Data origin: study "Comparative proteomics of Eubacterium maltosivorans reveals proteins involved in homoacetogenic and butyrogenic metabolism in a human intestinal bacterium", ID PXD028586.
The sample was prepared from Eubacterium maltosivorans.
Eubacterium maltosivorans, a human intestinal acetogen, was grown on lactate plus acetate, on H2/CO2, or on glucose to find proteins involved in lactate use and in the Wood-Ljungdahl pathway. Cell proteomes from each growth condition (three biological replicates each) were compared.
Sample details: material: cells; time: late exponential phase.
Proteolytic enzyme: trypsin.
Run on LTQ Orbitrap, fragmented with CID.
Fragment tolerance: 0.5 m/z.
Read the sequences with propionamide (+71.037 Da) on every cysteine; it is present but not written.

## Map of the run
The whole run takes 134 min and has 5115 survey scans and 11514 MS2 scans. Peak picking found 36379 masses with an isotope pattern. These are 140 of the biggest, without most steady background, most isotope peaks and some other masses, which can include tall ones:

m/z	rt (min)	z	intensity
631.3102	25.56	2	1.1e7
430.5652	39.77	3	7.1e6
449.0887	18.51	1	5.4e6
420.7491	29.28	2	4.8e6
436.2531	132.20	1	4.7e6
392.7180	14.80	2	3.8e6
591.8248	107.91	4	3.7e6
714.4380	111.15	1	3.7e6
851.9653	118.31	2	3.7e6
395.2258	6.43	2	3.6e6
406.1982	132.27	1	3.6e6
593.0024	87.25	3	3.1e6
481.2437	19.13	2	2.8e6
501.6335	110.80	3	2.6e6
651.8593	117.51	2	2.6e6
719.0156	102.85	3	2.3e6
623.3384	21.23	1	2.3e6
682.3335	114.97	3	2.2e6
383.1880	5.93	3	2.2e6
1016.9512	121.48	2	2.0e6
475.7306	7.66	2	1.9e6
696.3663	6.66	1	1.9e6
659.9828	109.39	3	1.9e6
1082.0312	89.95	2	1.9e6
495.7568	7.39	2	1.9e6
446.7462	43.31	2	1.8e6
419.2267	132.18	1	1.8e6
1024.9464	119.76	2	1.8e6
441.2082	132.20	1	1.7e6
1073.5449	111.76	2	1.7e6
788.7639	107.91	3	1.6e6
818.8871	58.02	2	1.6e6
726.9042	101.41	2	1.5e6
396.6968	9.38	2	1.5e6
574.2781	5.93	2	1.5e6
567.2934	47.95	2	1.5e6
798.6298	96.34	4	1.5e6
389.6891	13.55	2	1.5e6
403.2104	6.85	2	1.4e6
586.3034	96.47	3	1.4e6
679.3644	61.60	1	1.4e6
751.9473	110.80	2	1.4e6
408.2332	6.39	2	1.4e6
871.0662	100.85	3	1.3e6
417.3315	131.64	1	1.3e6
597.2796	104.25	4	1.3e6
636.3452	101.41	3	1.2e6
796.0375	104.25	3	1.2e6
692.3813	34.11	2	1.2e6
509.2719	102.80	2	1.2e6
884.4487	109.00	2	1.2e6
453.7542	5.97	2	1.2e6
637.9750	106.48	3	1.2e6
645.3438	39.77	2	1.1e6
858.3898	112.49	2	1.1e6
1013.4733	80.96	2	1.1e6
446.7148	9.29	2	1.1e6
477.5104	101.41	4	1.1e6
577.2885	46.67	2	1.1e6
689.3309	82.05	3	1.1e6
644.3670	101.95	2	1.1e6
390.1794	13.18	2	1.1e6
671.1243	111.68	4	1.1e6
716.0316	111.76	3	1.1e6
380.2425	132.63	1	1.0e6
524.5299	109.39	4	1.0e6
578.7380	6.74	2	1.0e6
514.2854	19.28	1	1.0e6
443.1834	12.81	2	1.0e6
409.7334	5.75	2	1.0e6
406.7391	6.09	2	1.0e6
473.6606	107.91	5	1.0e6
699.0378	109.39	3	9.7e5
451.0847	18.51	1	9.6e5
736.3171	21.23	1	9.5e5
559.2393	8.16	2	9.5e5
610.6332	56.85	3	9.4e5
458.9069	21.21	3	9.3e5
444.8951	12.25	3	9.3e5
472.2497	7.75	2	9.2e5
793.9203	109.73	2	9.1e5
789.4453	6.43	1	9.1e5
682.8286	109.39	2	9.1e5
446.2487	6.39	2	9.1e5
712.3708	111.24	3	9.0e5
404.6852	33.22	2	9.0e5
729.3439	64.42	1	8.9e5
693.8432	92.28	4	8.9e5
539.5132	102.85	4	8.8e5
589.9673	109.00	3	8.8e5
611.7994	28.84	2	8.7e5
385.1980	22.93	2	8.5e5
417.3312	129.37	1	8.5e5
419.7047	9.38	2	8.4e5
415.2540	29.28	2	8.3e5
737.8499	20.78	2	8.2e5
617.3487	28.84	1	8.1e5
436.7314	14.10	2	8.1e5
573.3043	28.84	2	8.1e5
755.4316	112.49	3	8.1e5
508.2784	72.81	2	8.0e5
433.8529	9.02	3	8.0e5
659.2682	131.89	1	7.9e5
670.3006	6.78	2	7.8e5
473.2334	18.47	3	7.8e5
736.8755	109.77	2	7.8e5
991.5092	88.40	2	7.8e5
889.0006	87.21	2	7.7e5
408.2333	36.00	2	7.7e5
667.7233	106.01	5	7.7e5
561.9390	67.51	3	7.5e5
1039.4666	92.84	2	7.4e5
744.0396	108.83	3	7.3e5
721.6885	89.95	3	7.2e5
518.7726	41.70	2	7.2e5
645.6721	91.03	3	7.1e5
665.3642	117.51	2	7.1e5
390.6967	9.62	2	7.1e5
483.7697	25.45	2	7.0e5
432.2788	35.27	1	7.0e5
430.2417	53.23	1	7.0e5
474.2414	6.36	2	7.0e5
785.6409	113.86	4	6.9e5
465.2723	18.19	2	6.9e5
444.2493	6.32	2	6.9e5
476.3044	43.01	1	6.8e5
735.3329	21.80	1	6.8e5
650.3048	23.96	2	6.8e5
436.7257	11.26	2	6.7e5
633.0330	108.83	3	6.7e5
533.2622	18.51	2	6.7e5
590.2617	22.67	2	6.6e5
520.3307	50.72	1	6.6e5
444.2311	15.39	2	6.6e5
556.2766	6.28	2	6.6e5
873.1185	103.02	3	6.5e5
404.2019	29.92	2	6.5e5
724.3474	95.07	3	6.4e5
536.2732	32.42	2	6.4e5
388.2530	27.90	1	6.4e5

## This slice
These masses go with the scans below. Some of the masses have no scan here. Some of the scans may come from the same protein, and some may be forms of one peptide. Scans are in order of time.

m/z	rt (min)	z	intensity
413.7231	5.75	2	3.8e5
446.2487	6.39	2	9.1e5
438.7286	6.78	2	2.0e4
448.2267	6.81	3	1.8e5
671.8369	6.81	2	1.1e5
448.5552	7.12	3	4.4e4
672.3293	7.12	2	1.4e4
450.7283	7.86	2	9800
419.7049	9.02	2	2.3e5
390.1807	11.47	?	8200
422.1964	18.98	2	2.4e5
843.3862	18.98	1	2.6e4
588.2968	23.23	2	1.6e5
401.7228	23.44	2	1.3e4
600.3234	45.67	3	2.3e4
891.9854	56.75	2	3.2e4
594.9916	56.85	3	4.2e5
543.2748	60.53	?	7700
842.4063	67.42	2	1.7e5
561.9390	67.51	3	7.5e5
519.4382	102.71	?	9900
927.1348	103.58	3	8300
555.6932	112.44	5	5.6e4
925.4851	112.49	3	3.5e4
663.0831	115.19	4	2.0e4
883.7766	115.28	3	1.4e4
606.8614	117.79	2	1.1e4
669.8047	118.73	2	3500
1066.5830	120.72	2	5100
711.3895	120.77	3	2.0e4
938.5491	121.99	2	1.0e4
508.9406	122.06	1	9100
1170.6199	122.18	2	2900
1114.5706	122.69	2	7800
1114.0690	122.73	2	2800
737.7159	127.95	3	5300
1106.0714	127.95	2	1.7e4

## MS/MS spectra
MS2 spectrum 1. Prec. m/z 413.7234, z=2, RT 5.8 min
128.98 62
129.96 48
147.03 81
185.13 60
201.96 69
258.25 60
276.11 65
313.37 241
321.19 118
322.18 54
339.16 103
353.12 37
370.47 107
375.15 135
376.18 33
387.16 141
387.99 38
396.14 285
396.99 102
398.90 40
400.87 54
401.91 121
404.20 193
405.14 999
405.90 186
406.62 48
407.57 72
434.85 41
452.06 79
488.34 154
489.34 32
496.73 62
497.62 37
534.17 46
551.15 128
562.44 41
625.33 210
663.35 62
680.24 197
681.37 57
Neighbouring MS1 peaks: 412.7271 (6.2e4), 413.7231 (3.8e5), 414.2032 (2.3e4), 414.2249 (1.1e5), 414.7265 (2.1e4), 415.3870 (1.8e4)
Ion assignments:
- 128.98: y(1)-18
- 147.03: y(1)
- 185.13: b(2)-17
- 201.96: b(2)
- 276.11: y(2)
- 313.37: y(5)^2
- 321.19: b(3)-18
- 339.16: b(3)
- 370.47: y(6)^2
- 375.15: y(3)
- 376.18: y(3) iso1
- 405.14: parent-18^2
- 452.06: b(4)
- 488.34: y(4)
- 489.34: y(4) iso1
- 534.17: b(5)-17
- 551.15: b(5)
- 625.33: y(5)
- 680.24: b(6)
- 681.37: b(6) iso1
Putative peptide: SNHIVEK
Reliability: 99%
Also possible: nothing close
Source protein: 3-deoxy-7-phosphoheptulonate synthase (aroF, A0A4P9C9W5)

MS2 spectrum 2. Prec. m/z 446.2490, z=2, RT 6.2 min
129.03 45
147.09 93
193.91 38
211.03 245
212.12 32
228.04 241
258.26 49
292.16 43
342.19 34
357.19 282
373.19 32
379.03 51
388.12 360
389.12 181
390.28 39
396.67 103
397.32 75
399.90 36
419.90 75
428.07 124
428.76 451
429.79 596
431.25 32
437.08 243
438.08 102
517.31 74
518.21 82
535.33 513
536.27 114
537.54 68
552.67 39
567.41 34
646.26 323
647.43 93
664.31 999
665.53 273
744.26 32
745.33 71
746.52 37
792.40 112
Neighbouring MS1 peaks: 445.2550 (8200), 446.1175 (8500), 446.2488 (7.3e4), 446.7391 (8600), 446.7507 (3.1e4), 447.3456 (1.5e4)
Ion assignments:
- 129.03: y(1)-18
- 147.09: y(1)
- 211.03: b(2)-17
- 228.04: b(2)
- 357.19: b(3)
- 373.19: b(6)^2
- 396.67: y(6)^2
- 517.31: y(4)-18
- 518.21: y(4)-17
- 535.33: y(4)
- 536.27: y(4) iso1
- 664.31: y(5)
- 745.33: b(6)
- 746.52: b(6) iso1
- 792.40: y(6)
Putative peptide: VQEPYKK
Reliability: 95%
Also possible: nothing close
Source protein: 3-deoxy-7-phosphoheptulonate synthase (aroF, A0A4P9C9W5)

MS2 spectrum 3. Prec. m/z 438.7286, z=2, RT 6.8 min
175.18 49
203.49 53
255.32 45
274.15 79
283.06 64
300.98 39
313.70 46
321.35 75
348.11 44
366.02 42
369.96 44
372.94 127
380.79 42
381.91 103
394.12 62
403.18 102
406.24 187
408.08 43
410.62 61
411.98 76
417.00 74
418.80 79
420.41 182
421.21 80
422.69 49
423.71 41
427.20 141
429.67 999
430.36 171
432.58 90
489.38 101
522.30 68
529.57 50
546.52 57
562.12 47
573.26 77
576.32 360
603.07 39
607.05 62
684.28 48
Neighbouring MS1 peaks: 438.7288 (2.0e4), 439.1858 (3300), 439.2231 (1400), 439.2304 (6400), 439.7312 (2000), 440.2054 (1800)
Ion assignments:
- 175.18: y(1)
- 274.15: y(2)
- 283.06: b(4)-18
- 372.94: y(7)-18^2
- 381.91: y(7)^2
- 429.67: parent-18^2
- 489.38: y(4)
- 576.32: y(5)
- 684.28: b(8)-18
Putative peptide: GGSVSSQVR
Reliability: 80%
Also possible: nothing close
Source protein: Indolepyruvate oxidoreductase subunit beta (CPZ25_002835, A0A4P9C4P7), if the peptide is right

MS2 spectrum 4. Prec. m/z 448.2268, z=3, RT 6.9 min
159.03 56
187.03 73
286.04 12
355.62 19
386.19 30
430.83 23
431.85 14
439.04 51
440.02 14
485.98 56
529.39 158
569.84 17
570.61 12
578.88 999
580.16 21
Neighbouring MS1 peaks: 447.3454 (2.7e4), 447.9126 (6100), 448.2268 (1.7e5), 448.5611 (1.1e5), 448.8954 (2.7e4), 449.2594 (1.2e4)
Ion assignments:
- 159.03: a(2)
- 187.03: b(2)
- 485.98: y(9)^2
- 529.39: y(10)^2
- 578.88: y(11)^2
Putative peptide: SVVSGNNVTHSNK
Reliability: 90%
Also possible: nothing close
Source protein: Large ribosomal subunit protein bL28 (rpmB, A0A4P9C6C1)

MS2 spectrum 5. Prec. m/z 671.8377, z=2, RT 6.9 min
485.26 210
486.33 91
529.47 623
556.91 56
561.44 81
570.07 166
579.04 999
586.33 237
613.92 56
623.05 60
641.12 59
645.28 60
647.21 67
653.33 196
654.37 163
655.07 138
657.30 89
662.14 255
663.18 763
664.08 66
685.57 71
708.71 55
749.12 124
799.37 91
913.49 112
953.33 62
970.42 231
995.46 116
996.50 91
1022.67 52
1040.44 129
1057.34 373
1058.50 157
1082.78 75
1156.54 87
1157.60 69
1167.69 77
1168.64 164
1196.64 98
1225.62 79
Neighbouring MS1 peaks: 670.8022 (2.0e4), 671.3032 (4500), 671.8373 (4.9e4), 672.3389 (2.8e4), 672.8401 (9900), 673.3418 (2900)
Ion assignments:
- 485.26: y(4)
- 486.33: y(4) iso1
- 529.47: y(10)^2
- 579.04: y(11)^2
- 586.33: y(5)
- 641.12: b(7)-17
- 663.18: parent-18^2
- 799.37: y(7)
- 913.49: y(8)
- 953.33: y(9)-17
- 970.42: y(9)
- 995.46: b(10)
- 996.50: b(10) iso1
- 1040.44: y(10)-17
- 1057.34: y(10)
- 1058.50: y(10) iso1
- 1156.54: y(11)
- 1157.60: y(11) iso1
- 1196.64: b(12)
Putative peptide: SVVSGNNVTHSNK
Reliability: 99%
Also possible: nothing close
Source protein: Large ribosomal subunit protein bL28 (rpmB, A0A4P9C6C1)

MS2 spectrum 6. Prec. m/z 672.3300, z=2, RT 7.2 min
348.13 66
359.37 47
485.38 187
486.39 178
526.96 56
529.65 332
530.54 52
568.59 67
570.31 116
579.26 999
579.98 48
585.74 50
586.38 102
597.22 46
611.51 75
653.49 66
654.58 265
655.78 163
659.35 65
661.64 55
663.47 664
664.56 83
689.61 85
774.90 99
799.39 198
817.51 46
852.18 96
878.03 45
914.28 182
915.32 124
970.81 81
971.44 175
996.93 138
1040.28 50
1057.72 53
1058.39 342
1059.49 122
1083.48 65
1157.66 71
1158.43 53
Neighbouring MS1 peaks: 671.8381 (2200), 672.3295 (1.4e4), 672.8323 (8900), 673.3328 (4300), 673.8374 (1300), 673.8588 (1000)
Compared with scan 5, the neutral mass is about 0.98 Da heavier. The peaks in common include scan 5's y(4), y(5), y(7), y(10)^2 and y(11)^2.
Ion assignments:
- 348.13: y(3)
- 485.38: y(4)
- 529.65: y(10)^2
- 570.31: y(11)-18^2
- 579.26: y(11)^2
- 586.38: y(5)
- 659.35: b(7)
- 663.47: parent-18^2
- 799.39: y(7)
- 914.28: y(8)
- 915.32: y(8) iso1
- 971.44: y(9)
- 1058.39: y(10)
- 1059.49: y(10) iso1
- 1083.48: b(11)
- 1157.66: y(11)
Putative peptide: SVVSGN[+0.9840]NVTHSNK
Reliability: 95%
Also possible: nothing close
Source protein: Large ribosomal subunit protein bL28 (rpmB, A0A4P9C6C1)

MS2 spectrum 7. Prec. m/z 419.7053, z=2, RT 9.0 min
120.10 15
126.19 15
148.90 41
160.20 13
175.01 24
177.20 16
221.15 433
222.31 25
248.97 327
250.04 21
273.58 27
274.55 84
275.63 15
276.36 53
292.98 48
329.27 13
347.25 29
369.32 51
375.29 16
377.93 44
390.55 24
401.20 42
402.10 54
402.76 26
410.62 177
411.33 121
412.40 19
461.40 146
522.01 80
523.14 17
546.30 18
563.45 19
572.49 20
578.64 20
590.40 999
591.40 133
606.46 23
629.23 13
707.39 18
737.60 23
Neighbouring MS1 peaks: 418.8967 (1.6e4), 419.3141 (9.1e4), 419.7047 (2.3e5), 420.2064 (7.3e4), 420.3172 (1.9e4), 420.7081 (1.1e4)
Ion assignments:
- 175.01: y(1)
- 221.15: a(2)
- 248.97: b(2)
- 276.36: y(2)
- 347.25: y(3)
- 369.32: y(6)^2
- 410.62: parent-18^2
- 461.40: y(4)
- 572.49: y(5)-18
- 590.40: y(5)
- 591.40: y(5) iso1
- 737.60: y(6)
Putative peptide: TFENATR
Reliability: 99%
Also possible: nothing close
Source protein: 3-deoxy-7-phosphoheptulonate synthase (aroF, A0A4P9C9W5)

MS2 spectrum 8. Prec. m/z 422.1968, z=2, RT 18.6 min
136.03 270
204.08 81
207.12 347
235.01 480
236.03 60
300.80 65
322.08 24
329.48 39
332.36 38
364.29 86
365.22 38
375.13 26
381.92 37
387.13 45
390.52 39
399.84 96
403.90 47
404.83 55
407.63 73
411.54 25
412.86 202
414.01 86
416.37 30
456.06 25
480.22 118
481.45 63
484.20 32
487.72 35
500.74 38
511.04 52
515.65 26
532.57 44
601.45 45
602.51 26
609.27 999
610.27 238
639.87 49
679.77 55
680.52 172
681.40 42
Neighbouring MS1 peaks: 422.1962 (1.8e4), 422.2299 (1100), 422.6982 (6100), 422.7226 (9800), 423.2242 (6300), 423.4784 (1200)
Ion assignments:
- 204.08: y(2)
- 207.12: a(2)
- 235.01: b(2)
- 364.29: b(3)
- 412.86: parent-18^2
- 480.22: y(4)
- 511.04: b(4)
- 609.27: y(5)
- 610.27: y(5) iso1
- 680.52: y(6)
- 681.40: y(6) iso1
Putative peptide: YAEFEGK
Reliability: 98%
Also possible: nothing close
Source protein: 3-deoxy-7-phosphoheptulonate synthase (aroF, A0A4P9C9W5)

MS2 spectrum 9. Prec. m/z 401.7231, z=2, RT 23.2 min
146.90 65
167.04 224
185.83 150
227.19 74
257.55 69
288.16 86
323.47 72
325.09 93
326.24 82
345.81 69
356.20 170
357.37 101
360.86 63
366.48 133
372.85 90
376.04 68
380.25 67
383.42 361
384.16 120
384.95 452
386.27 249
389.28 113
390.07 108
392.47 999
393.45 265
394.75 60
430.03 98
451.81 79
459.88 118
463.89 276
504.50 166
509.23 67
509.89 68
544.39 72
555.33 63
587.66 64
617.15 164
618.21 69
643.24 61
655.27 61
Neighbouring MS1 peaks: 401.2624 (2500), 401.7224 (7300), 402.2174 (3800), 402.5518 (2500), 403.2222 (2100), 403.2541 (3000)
Ion assignments:
- 185.83: b(2)
- 288.16: y(2)
- 366.48: y(6)^2
- 389.28: y(3)
- 392.47: parent-18^2
- 617.15: y(5)
- 618.21: y(5) iso1
Putative peptide: ANLDTLR
Reliability: 85%
Also possible: nothing close
Source protein: Glucose-1-phosphate adenylyltransferase subunit GlgD (glgD, A0A4P9C804)

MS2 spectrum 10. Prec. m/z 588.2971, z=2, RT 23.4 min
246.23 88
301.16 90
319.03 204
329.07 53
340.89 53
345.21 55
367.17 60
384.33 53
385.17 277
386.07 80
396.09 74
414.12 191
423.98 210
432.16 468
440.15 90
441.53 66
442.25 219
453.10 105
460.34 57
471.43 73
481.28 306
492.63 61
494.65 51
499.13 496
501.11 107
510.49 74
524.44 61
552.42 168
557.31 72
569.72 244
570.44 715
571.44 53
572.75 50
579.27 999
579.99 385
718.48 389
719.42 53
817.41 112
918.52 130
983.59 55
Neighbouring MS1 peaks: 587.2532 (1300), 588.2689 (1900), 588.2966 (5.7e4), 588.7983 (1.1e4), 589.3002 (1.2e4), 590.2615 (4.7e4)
Ion assignments:
- 246.23: y(2)
- 345.21: y(3)
- 440.15: b(5)-18
- 442.25: y(4)-18
- 460.34: y(4)
- 510.49: y(9)^2
- 579.27: parent-18^2
- 718.48: y(6)
- 719.42: y(6) iso1
- 817.41: y(7)
- 918.52: y(8)
- 983.59: b(10)-18
Putative peptide: VGTTVEEDVAR
Reliability: 99%
Also possible: nothing close
Source protein: Dipeptide epimerase (CPZ25_008125, A0A4P9C774)

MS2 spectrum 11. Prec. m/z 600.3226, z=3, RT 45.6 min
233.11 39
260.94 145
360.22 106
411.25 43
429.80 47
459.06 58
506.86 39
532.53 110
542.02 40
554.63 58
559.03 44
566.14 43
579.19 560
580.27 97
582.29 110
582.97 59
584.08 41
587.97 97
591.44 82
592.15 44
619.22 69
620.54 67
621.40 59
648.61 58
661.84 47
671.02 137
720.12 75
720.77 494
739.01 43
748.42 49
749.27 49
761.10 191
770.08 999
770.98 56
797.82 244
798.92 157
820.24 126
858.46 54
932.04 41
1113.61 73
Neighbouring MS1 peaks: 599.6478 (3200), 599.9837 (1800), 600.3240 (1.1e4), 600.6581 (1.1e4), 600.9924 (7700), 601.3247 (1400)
Ion assignments:
- 233.11: a(2)
- 260.94: b(2)
- 360.22: b(3)
- 429.80: y(7)^2
- 459.06: b(4)
- 648.61: b(12)^2
- 661.84: y(12)-18^2
- 671.02: y(12)^2
- 720.77: y(13)^2
- 761.10: y(6)
- 770.08: y(14)^2
Putative peptide: M[+15.9949]IVVVKPGTPEEEVQK
Reliability: 99%
Also possible: nothing close
Source protein: 3-deoxy-7-phosphoheptulonate synthase (aroF, A0A4P9C9W5)

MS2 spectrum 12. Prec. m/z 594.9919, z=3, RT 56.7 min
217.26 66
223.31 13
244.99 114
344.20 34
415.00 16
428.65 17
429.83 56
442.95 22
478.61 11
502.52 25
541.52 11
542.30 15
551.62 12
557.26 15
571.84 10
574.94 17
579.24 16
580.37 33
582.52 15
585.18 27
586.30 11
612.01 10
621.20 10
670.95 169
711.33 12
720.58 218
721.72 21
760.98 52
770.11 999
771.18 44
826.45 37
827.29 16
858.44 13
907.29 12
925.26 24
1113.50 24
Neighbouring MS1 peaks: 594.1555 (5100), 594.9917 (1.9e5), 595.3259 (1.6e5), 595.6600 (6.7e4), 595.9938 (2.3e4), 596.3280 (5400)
Relative to scan 11, this peptide measures about 15.99 Da lighter. The peaks in common include that scan's y(7)^2, y(12)^2, y(13)^2 and y(14)^2. Shifted by that mass: scan 11's b(2) to 244.99, b(3) to 344.20, b(4) to 442.95.
Ion assignments:
- 244.99: b(2)
- 344.20: b(3)
- 429.83: y(7)^2
- 442.95: b(4)
- 670.95: y(12)^2
- 720.58: y(13)^2
- 770.11: y(14)^2
- 826.45: y(15)^2
- 925.26: b(9)
- 1113.50: y(10)
Putative peptide: MIVVVKPGTPEEEVQK
Reliability: 99%
Also possible: nothing close
Source protein: 3-deoxy-7-phosphoheptulonate synthase (aroF, A0A4P9C9W5)

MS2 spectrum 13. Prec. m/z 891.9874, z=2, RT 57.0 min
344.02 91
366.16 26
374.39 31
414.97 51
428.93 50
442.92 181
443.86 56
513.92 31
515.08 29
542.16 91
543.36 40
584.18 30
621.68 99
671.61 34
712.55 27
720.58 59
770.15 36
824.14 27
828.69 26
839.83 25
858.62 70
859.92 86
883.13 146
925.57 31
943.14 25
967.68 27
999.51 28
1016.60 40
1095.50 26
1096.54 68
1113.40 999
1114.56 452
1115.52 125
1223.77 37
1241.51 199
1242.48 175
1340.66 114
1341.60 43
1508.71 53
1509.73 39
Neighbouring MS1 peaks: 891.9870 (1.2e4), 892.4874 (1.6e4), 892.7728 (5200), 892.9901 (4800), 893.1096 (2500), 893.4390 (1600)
The same neutral mass as scan 12, in a different charge state and at about the same time. Shared peaks include scan 12's b(3), b(4), b(9), y(10), y(13)^2 and y(14)^2.
Ion assignments:
- 344.02: b(3)
- 442.92: b(4)
- 443.86: b(4) iso1
- 542.16: b(5)
- 621.68: y(11)^2
- 720.58: y(13)^2
- 770.15: y(14)^2
- 883.13: parent-18^2
- 925.57: b(9)
- 1095.50: y(10)-18
- 1096.54: y(10)-17
- 1113.40: y(10)
- 1114.56: y(10) iso1
- 1241.51: y(11)
- 1242.48: y(11) iso1
- 1340.66: y(12)
- 1341.60: y(12) iso1
- 1508.71: b(14)
- 1509.73: b(14) iso1
Putative peptide: MIVVVKPGTPEEEVQK
Reliability: 99%
Also possible: nothing close
Source protein: 3-deoxy-7-phosphoheptulonate synthase (aroF, A0A4P9C9W5)

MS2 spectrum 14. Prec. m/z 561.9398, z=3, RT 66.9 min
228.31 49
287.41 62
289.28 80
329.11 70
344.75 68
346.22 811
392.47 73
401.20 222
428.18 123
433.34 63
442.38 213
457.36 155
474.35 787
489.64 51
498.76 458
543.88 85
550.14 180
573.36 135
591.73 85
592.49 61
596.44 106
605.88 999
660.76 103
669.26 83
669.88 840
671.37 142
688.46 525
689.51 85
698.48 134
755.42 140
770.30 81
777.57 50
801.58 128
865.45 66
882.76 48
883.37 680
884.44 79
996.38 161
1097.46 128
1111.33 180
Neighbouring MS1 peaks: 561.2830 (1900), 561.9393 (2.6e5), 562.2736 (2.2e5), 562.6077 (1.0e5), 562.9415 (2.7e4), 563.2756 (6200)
Ion assignments:
- 287.41: y(5)^2
- 289.28: y(2)
- 329.11: y(3)-17
- 344.75: y(6)^2
- 346.22: y(3)
- 392.47: y(7)-18^2
- 401.20: y(7)^2
- 433.34: b(8)-18^2
- 442.38: b(8)^2
- 457.36: y(4)-17 or y(8)^2
- 474.35: y(4)
- 498.76: b(9)^2
- 573.36: y(5)
- 605.88: b(11)^2
- 660.76: b(12)-18^2
- 669.88: b(12)^2
- 671.37: y(6)-17
- 688.46: y(6)
- 689.51: y(6) iso1
- 698.48: b(13)^2
- 755.42: b(14)^2
- 770.30: b(7)
- 801.58: y(7)
- 865.45: b(8)-18
- 883.37: b(8)
- 884.44: b(8) iso1
- 996.38: b(9)
- 1111.33: b(10)
Putative peptide: AFHPDDSIIDVQGNR
Reliability: 99%
Also possible: nothing close
Source protein: 3-deoxy-7-phosphoheptulonate synthase (aroF, A0A4P9C9W5)

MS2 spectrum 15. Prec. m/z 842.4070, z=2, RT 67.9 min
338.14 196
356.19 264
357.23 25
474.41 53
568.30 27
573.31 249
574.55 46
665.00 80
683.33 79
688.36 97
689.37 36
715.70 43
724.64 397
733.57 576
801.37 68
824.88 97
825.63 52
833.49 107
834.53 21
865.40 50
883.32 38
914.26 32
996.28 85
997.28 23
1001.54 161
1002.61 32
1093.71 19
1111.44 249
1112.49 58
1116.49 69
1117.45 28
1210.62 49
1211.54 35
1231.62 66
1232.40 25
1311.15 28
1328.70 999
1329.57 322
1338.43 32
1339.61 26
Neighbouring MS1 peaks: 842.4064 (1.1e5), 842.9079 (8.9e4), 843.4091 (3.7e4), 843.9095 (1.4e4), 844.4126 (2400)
The same neutral mass as scan 14, in a different charge state. The peaks in common include scan 14's b(8), b(10), y(4), y(5), y(6) and y(7).
Ion assignments:
- 338.14: b(3)-18
- 356.19: b(3)
- 357.23: b(3) iso1
- 474.41: y(4)
- 568.30: b(5)
- 573.31: y(5)
- 665.00: y(12)^2
- 683.33: b(6)
- 688.36: y(6)
- 689.37: y(6) iso1
- 724.64: y(13)-18^2
- 733.57: y(13)^2
- 801.37: y(7)
- 833.49: parent-18^2
- 865.40: b(8)-18
- 883.32: b(8)
- 1001.54: y(9)
- 1002.61: y(9) iso1
- 1093.71: b(10)-18
- 1111.44: b(10)
- 1112.49: b(10) iso1
- 1116.49: y(10)
- 1117.45: y(10) iso1
- 1210.62: b(11)
- 1211.54: b(11) iso1
- 1231.62: y(11)
- 1328.70: y(12)
- 1329.57: y(12) iso1
Putative peptide: AFHPDDSIIDVQGNR
Reliability: 99%
Also possible: nothing close
Source protein: 3-deoxy-7-phosphoheptulonate synthase (aroF, A0A4P9C9W5)

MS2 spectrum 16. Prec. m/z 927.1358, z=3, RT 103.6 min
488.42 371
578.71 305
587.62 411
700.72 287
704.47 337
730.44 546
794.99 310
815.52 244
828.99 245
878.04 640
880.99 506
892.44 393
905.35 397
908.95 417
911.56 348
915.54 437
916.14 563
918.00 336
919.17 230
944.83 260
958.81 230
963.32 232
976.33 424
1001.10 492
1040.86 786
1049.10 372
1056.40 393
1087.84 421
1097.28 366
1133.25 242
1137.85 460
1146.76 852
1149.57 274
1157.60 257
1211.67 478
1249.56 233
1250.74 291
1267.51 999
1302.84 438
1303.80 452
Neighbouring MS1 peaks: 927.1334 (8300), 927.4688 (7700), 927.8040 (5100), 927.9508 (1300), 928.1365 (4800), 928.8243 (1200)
Ion assignments:
- 488.42: y(4)
- 587.62: y(5)
- 700.72: y(6)
- 892.44: b(9)
- 908.95: y(16)^2
- 944.83: y(17)^2
- 1001.10: y(18)^2
- 1040.86: b(20)^2
- 1097.28: b(21)^2
- 1146.76: b(22)^2
- 1302.84: y(11)
Putative peptide: IGEGHVSVIAGPCSVESEEQIVEIAR
Reliability: 90%
Also possible: nothing close
Source protein: 3-deoxy-7-phosphoheptulonate synthase (aroF, A0A4P9C9W5)

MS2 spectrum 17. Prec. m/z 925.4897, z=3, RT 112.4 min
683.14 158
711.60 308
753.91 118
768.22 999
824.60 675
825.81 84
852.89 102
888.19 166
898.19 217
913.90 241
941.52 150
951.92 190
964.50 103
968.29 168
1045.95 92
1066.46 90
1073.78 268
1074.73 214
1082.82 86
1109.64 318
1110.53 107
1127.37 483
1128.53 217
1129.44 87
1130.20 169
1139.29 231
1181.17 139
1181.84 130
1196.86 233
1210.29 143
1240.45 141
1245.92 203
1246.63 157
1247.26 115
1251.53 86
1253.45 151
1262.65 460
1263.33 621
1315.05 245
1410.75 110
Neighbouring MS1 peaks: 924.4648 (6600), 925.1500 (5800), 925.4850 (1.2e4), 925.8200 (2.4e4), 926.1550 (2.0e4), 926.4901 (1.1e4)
Ion assignments:
- 683.14: b(12)^2
- 711.60: b(13)^2
- 768.22: b(14)^2
- 824.60: b(15)^2
- 852.89: b(16)^2
- 941.52: y(8)
- 968.29: b(18)^2
- 1073.78: y(20)^2 or b(20)-18^2
- 1082.82: b(20)^2
- 1127.37: y(10)
- 1128.53: y(10) iso1
- 1130.20: b(21)-18^2
- 1139.29: b(21)^2
- 1181.17: y(22)^2
- 1196.86: b(22)^2
- 1240.45: y(11)
- 1246.63: b(23)^2
- 1251.53: b(11)
- 1262.65: y(23)^2
- 1315.05: b(24)^2
- 1410.75: y(13)
Putative peptide: IHYSQGVDHTILGLIGETQTIDVHK
Reliability: 99%
Also possible: nothing close
Source protein: 3-deoxy-7-phosphoheptulonate synthase (aroF, A0A4P9C9W5)

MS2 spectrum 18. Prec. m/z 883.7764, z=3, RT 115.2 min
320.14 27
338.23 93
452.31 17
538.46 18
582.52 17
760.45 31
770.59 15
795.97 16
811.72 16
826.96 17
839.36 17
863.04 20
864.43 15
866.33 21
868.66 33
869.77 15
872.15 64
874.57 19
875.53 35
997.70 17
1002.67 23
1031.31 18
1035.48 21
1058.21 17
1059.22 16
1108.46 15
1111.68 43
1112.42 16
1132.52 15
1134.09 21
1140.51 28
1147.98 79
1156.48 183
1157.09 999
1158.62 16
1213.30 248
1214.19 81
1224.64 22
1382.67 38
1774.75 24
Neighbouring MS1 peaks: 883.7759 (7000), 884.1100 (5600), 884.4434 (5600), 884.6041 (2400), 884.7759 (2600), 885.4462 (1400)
Ion assignments:
- 320.14: b(3)-18
- 338.23: b(3)
- 760.45: b(7)
- 875.53: b(8)
- 1035.48: b(19)^2
- 1111.68: y(9)
- 1134.09: b(21)-18^2
- 1156.48: y(21)^2
- 1213.30: y(22)^2
- 1224.64: y(10)
- 1382.67: y(12)
- 1774.75: y(16)
Putative peptide: SHLPVIIDPSHATGINWMVESMSK
Reliability: 99%
Also possible: nothing close
Source protein: 3-deoxy-7-phosphoheptulonate synthase (aroF, A0A4P9C9W5)

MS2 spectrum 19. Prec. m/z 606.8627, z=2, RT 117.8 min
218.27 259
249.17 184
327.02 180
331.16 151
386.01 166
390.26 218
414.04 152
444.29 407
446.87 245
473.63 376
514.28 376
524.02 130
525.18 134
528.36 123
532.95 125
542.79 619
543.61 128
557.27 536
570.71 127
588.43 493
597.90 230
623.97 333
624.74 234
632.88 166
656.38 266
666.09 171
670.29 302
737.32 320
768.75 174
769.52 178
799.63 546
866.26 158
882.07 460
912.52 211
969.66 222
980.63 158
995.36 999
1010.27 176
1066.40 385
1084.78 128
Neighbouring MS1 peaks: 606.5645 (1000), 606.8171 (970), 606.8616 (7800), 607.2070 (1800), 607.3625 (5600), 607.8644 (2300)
Ion assignments:
- 218.27: y(2)
- 331.16: y(3)
- 386.01: a(5)
- 414.04: b(5)
- 444.29: y(4)
- 525.18: b(6)-18
- 542.79: y(10)^2
- 557.27: y(5)
- 597.90: parent-18^2
- 656.38: b(7)
- 670.29: y(6)
- 769.52: b(8)
- 799.63: y(7)
- 912.52: y(8)
- 969.66: y(9)
- 995.36: b(10)
- 1066.40: b(11)
- 1084.78: y(10)
Putative peptide: GADGLELLLLAK
Reliability: 99%
Also possible: nothing close
Source protein: 3-deoxy-7-phosphoheptulonate synthase (aroF, A0A4P9C9W5)

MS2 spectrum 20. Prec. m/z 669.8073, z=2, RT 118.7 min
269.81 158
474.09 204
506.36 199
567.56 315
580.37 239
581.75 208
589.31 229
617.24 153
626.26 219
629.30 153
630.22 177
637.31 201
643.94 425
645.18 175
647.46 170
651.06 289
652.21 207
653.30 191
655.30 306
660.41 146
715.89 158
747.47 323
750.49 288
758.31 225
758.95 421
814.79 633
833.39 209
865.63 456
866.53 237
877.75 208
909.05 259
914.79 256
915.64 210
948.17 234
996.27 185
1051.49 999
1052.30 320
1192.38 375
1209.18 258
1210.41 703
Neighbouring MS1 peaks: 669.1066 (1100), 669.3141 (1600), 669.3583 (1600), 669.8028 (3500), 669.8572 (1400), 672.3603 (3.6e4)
Ion assignments:
- 474.09: b(4)
- 506.36: y(4)
- 589.31: b(5)
- 637.31: y(5)
- 750.49: y(6)
- 833.39: b(7)
- 865.63: y(7)
- 866.53: y(7) iso1
- 948.17: b(8)
- 1051.49: y(8)
- 1052.30: y(8) iso1
- 1192.38: b(10)
Putative peptide: TGEWDLMDMIK
Reliability: 99%
Also possible: nothing close
Source protein: Glucose-1-phosphate adenylyltransferase subunit GlgD (glgD, A0A4P9C804)

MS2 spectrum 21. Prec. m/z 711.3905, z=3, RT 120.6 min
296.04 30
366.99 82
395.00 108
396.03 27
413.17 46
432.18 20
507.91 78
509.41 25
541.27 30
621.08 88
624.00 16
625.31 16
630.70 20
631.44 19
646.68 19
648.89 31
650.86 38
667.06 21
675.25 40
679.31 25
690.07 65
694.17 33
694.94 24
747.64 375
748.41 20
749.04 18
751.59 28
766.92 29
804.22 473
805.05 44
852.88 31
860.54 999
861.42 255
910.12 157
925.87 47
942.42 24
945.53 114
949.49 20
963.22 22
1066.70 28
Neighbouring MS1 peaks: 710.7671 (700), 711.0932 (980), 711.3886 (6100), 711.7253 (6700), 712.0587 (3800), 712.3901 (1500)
Ion assignments:
- 413.17: b(4)
- 747.64: y(14)^2
- 804.22: y(15)^2
- 860.54: y(16)^2
- 910.12: y(17)^2
- 945.53: y(18)^2
Putative peptide: ELAVILGDAALSDVDKIYAR
Reliability: 90%
Also possible: nothing close
Source protein: V-type ATP synthase beta chain (atpB, A0A4P9C4Y7)

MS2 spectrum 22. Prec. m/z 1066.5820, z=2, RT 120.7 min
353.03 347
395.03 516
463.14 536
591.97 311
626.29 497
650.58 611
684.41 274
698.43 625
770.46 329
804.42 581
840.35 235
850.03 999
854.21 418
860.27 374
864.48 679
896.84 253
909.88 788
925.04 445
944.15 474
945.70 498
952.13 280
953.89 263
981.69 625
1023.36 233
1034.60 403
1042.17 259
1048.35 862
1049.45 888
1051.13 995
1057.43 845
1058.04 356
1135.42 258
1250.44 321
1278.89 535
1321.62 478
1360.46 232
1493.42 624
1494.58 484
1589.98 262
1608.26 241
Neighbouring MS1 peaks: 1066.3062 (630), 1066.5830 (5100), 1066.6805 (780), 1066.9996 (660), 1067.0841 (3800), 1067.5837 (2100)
The same neutral mass as scan 21, in a different charge state and at about the same time. The peaks in common include that scan's y(15)^2, y(17)^2 and y(18)^2.
Ion assignments:
- 626.29: y(11)^2
- 650.58: y(5)
- 804.42: y(15)^2
- 864.48: y(7)
- 909.88: y(17)^2
- 944.15: b(18)^2
- 945.70: y(18)^2
- 1057.43: parent-18^2
- 1135.42: b(12)-18
- 1250.44: y(11)
- 1321.62: y(12)
Putative peptide: ELAVILGDAALSDVDKIYAR
Reliability: 99%
Also possible: nothing close
Source protein: V-type ATP synthase beta chain (atpB, A0A4P9C4Y7)

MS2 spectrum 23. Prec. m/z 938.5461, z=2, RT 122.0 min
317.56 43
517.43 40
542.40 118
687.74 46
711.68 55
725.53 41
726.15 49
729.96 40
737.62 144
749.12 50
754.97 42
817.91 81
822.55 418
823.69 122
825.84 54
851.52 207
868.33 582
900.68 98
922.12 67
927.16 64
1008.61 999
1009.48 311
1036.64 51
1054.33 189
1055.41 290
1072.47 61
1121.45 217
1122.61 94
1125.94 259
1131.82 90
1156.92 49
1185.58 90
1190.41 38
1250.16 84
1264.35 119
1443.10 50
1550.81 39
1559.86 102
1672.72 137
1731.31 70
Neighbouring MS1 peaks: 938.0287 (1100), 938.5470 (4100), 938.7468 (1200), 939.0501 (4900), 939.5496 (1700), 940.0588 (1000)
Ion assignments:
- 725.53: y(7)
- 822.55: y(8)
- 823.69: y(8) iso1
- 825.84: y(15)^2
- 868.33: b(8)
- 1008.61: y(9)
- 1009.48: y(9) iso1
- 1054.33: b(9)
- 1121.45: y(10)
- 1122.61: y(10) iso1
- 1264.35: b(11)
- 1550.81: y(14)
- 1559.86: b(14)
- 1672.72: b(15)
Putative peptide: IIVNDAEIWPLPVVIGK
Reliability: 99%
Also possible: nothing close
Source protein: Indolepyruvate oxidoreductase subunit beta (CPZ25_002835, A0A4P9C4P7)

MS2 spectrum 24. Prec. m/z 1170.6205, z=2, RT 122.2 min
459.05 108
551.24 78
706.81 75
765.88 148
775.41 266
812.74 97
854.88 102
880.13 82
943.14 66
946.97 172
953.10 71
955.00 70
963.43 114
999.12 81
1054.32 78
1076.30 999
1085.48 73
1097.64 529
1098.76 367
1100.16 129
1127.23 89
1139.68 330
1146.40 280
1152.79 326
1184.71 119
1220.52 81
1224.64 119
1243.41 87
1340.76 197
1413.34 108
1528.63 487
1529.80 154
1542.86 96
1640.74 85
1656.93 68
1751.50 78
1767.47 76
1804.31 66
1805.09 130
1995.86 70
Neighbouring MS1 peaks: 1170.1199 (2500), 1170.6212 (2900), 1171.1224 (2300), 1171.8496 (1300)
Ion assignments:
- 459.05: y(4)
- 999.12: b(9)
- 1076.30: y(20)^2
- 1097.64: y(10)
- 1098.76: y(10) iso1
- 1127.23: b(11)
- 1340.76: y(13)
- 1528.63: y(15)
- 1529.80: y(15) iso1
- 1656.93: y(16)
- 1767.47: b(17)
Putative peptide: TSPYSFQGMGADGLELLLLAKK with an M+1 precursor
Reliability: 85%
Also possible: nothing close
Source protein: 3-deoxy-7-phosphoheptulonate synthase (aroF, A0A4P9C9W5)

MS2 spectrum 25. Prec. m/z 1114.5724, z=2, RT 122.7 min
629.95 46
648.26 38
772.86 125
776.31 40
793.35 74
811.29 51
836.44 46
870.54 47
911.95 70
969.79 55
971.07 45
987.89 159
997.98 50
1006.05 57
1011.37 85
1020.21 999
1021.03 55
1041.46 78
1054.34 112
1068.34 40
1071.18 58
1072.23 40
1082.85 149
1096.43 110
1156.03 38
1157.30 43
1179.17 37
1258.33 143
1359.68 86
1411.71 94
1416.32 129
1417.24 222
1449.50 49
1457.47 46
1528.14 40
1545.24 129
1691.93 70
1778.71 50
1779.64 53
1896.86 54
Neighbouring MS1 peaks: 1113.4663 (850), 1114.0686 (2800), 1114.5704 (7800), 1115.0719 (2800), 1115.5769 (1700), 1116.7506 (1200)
Ion assignments:
- 772.86: y(15)^2
- 793.35: b(7)-18
- 811.29: b(7)
- 969.79: y(9)
- 1020.21: y(19)^2
- 1054.34: b(10)-18
- 1258.33: b(12)
- 1359.68: y(13)
- 1411.71: b(14)-17
- 1691.93: y(16)
- 1778.71: y(17)
- 1779.64: y(17) iso1
- 1896.86: b(18)
Putative peptide: TSPYSFQGM[+15.9949]GADGLELLLLAK with an M+1 precursor
Reliability: 99%
Also possible: nothing close
Source protein: 3-deoxy-7-phosphoheptulonate synthase (aroF, A0A4P9C9W5)

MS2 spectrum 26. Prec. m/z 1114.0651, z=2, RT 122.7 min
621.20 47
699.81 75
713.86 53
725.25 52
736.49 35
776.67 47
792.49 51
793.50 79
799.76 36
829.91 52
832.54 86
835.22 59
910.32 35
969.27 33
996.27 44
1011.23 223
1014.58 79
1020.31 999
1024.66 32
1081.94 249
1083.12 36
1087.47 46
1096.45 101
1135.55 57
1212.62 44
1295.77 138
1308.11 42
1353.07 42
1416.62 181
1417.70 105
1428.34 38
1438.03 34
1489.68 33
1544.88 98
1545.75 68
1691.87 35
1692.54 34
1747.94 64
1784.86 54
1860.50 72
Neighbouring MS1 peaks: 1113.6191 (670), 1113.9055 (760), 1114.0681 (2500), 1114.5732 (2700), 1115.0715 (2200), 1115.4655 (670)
Ion assignments:
- 793.50: b(7)-18
- 799.76: y(7)
- 1011.23: y(19)-18^2
- 1020.31: y(19)^2
- 1212.62: y(12)
- 1416.62: y(14)
- 1417.70: y(14) iso1
- 1544.88: y(15)
- 1545.75: y(15) iso1
- 1691.87: y(16)
Putative peptide: TSPYSFQGM[+15.9949]GADGLELLLLAK
Reliability: 90%
Also possible: nothing close
Source protein: 3-deoxy-7-phosphoheptulonate synthase (aroF, A0A4P9C9W5)

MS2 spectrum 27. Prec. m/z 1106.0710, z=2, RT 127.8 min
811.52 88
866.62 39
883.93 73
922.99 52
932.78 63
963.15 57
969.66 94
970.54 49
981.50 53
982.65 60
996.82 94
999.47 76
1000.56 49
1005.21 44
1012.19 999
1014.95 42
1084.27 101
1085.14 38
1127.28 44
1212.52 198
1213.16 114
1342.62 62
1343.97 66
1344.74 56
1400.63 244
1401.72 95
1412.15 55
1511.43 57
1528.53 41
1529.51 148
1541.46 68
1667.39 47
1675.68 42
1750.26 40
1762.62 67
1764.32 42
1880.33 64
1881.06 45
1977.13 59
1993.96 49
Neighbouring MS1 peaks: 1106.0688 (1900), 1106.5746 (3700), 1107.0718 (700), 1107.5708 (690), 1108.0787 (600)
Relative to scan 26, the neutral mass is about 15.99 Da lighter. The peaks in common include scan 26's y(12). Shifted by that mass, divided by the ion's charge: that scan's y(14) to 1400.63, y(15) to 1528.53, y(16) to 1675.68, y(19)^2 to 1012.19.
Ion assignments:
- 811.52: b(7)
- 969.66: y(9)
- 970.54: y(9) iso1
- 999.47: b(9)
- 1000.56: b(9) iso1
- 1012.19: y(19)^2
- 1084.27: y(10)
- 1085.14: y(10) iso1
- 1127.28: b(11)
- 1212.52: y(12)
- 1400.63: y(14)
- 1401.72: y(14) iso1
- 1528.53: y(15)
- 1541.46: b(15)
- 1675.68: y(16)
- 1762.62: y(17)
- 1993.96: b(19)
Putative peptide: TSPYSFQGMGADGLELLLLAK
Reliability: 99%
Also possible: nothing close
Source protein: 3-deoxy-7-phosphoheptulonate synthase (aroF, A0A4P9C9W5)

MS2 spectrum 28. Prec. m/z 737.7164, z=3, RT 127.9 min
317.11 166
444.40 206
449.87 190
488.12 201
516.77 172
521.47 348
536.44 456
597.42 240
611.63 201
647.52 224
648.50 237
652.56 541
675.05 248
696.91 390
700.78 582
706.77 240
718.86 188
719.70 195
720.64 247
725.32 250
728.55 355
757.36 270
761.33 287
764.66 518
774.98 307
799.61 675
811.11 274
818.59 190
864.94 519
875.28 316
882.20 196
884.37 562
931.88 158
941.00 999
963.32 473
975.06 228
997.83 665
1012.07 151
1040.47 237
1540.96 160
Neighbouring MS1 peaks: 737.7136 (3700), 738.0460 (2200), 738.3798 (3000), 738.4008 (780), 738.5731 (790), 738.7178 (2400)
Ion assignments:
- 444.40: y(4)
- 536.44: b(5)
- 652.56: y(6)-18
- 700.78: y(14)^2
- 706.77: b(14)^2
- 764.66: y(15)^2
- 799.61: y(7)
- 882.20: y(17)^2
- 884.37: b(17)^2
- 931.88: b(18)-18^2
- 941.00: b(18)^2
- 963.32: y(18)^2
- 997.83: b(19)^2
- 1012.07: y(19)^2
Putative peptide: TSPYSFQGMGADGLELLLLAK
Reliability: 90%
Also possible: nothing close
Source protein: 3-deoxy-7-phosphoheptulonate synthase (aroF, A0A4P9C9W5)

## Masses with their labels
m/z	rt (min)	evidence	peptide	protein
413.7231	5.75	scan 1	SNHIVEK	aroF
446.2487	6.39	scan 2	VQEPYKK	aroF
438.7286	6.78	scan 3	GGSVSSQVR (uncertain)	Indolepyruvate oxidoreductase subunit beta (A0A4P9C4P7), if the peptide is right
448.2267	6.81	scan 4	SVVSGNNVTHSNK	rpmB
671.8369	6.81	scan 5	SVVSGNNVTHSNK	rpmB
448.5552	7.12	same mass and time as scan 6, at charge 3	SVVSGN[+0.9840]NVTHSNK	rpmB
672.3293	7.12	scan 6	SVVSGN[+0.9840]NVTHSNK	rpmB
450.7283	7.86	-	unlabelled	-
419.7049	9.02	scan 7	TFENATR	aroF
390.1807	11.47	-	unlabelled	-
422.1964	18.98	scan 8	YAEFEGK	aroF
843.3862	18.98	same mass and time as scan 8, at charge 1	YAEFEGK	aroF
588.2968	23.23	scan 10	VGTTVEEDVAR	Dipeptide epimerase (A0A4P9C774)
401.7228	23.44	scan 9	ANLDTLR	glgD
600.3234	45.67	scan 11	M[+15.9949]IVVVKPGTPEEEVQK	aroF
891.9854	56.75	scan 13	MIVVVKPGTPEEEVQK	aroF
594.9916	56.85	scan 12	MIVVVKPGTPEEEVQK	aroF
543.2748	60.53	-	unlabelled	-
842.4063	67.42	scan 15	AFHPDDSIIDVQGNR	aroF
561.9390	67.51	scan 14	AFHPDDSIIDVQGNR	aroF
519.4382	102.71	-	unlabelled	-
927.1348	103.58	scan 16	IGEGHVSVIAGPCSVESEEQIVEIAR	aroF
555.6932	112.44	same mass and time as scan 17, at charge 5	IHYSQGVDHTILGLIGETQTIDVHK	aroF
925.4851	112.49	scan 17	IHYSQGVDHTILGLIGETQTIDVHK	aroF
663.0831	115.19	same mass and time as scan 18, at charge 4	SHLPVIIDPSHATGINWMVESMSK	aroF
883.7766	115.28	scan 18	SHLPVIIDPSHATGINWMVESMSK	aroF
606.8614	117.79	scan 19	GADGLELLLLAK	aroF
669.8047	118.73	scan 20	TGEWDLMDMIK	glgD
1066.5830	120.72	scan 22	ELAVILGDAALSDVDKIYAR	atpB
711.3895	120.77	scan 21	ELAVILGDAALSDVDKIYAR	atpB
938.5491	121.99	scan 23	IIVNDAEIWPLPVVIGK	Indolepyruvate oxidoreductase subunit beta (A0A4P9C4P7)
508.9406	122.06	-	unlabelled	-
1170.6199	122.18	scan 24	TSPYSFQGMGADGLELLLLAKK with an M+1 precursor	aroF
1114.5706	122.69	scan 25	TSPYSFQGM[+15.9949]GADGLELLLLAK with an M+1 precursor	aroF
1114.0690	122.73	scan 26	TSPYSFQGM[+15.9949]GADGLELLLLAK	aroF
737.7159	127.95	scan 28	TSPYSFQGMGADGLELLLLAK	aroF
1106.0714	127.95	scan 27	TSPYSFQGMGADGLELLLLAK	aroF

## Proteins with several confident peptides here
- Scans 1, 2, 7, 8, 11, 12, 13, 14, 15, 16, 17, 18, 19, 24, 25, 26, 27 and 28: 12 peptides of 3-deoxy-7-phosphoheptulonate synthase (aroF, A0A4P9C9W5). These scans cover residues 1-16, 28-52, 55-61, 65-71, 75-115, 134-155, 240-246, 261-284 and 328-334 of its 336 residues.
- Scans 9 and 20: 2 peptides of Glucose-1-phosphate adenylyltransferase subunit GlgD (glgD, A0A4P9C804). These scans cover residues 211-228 of its 370 residues.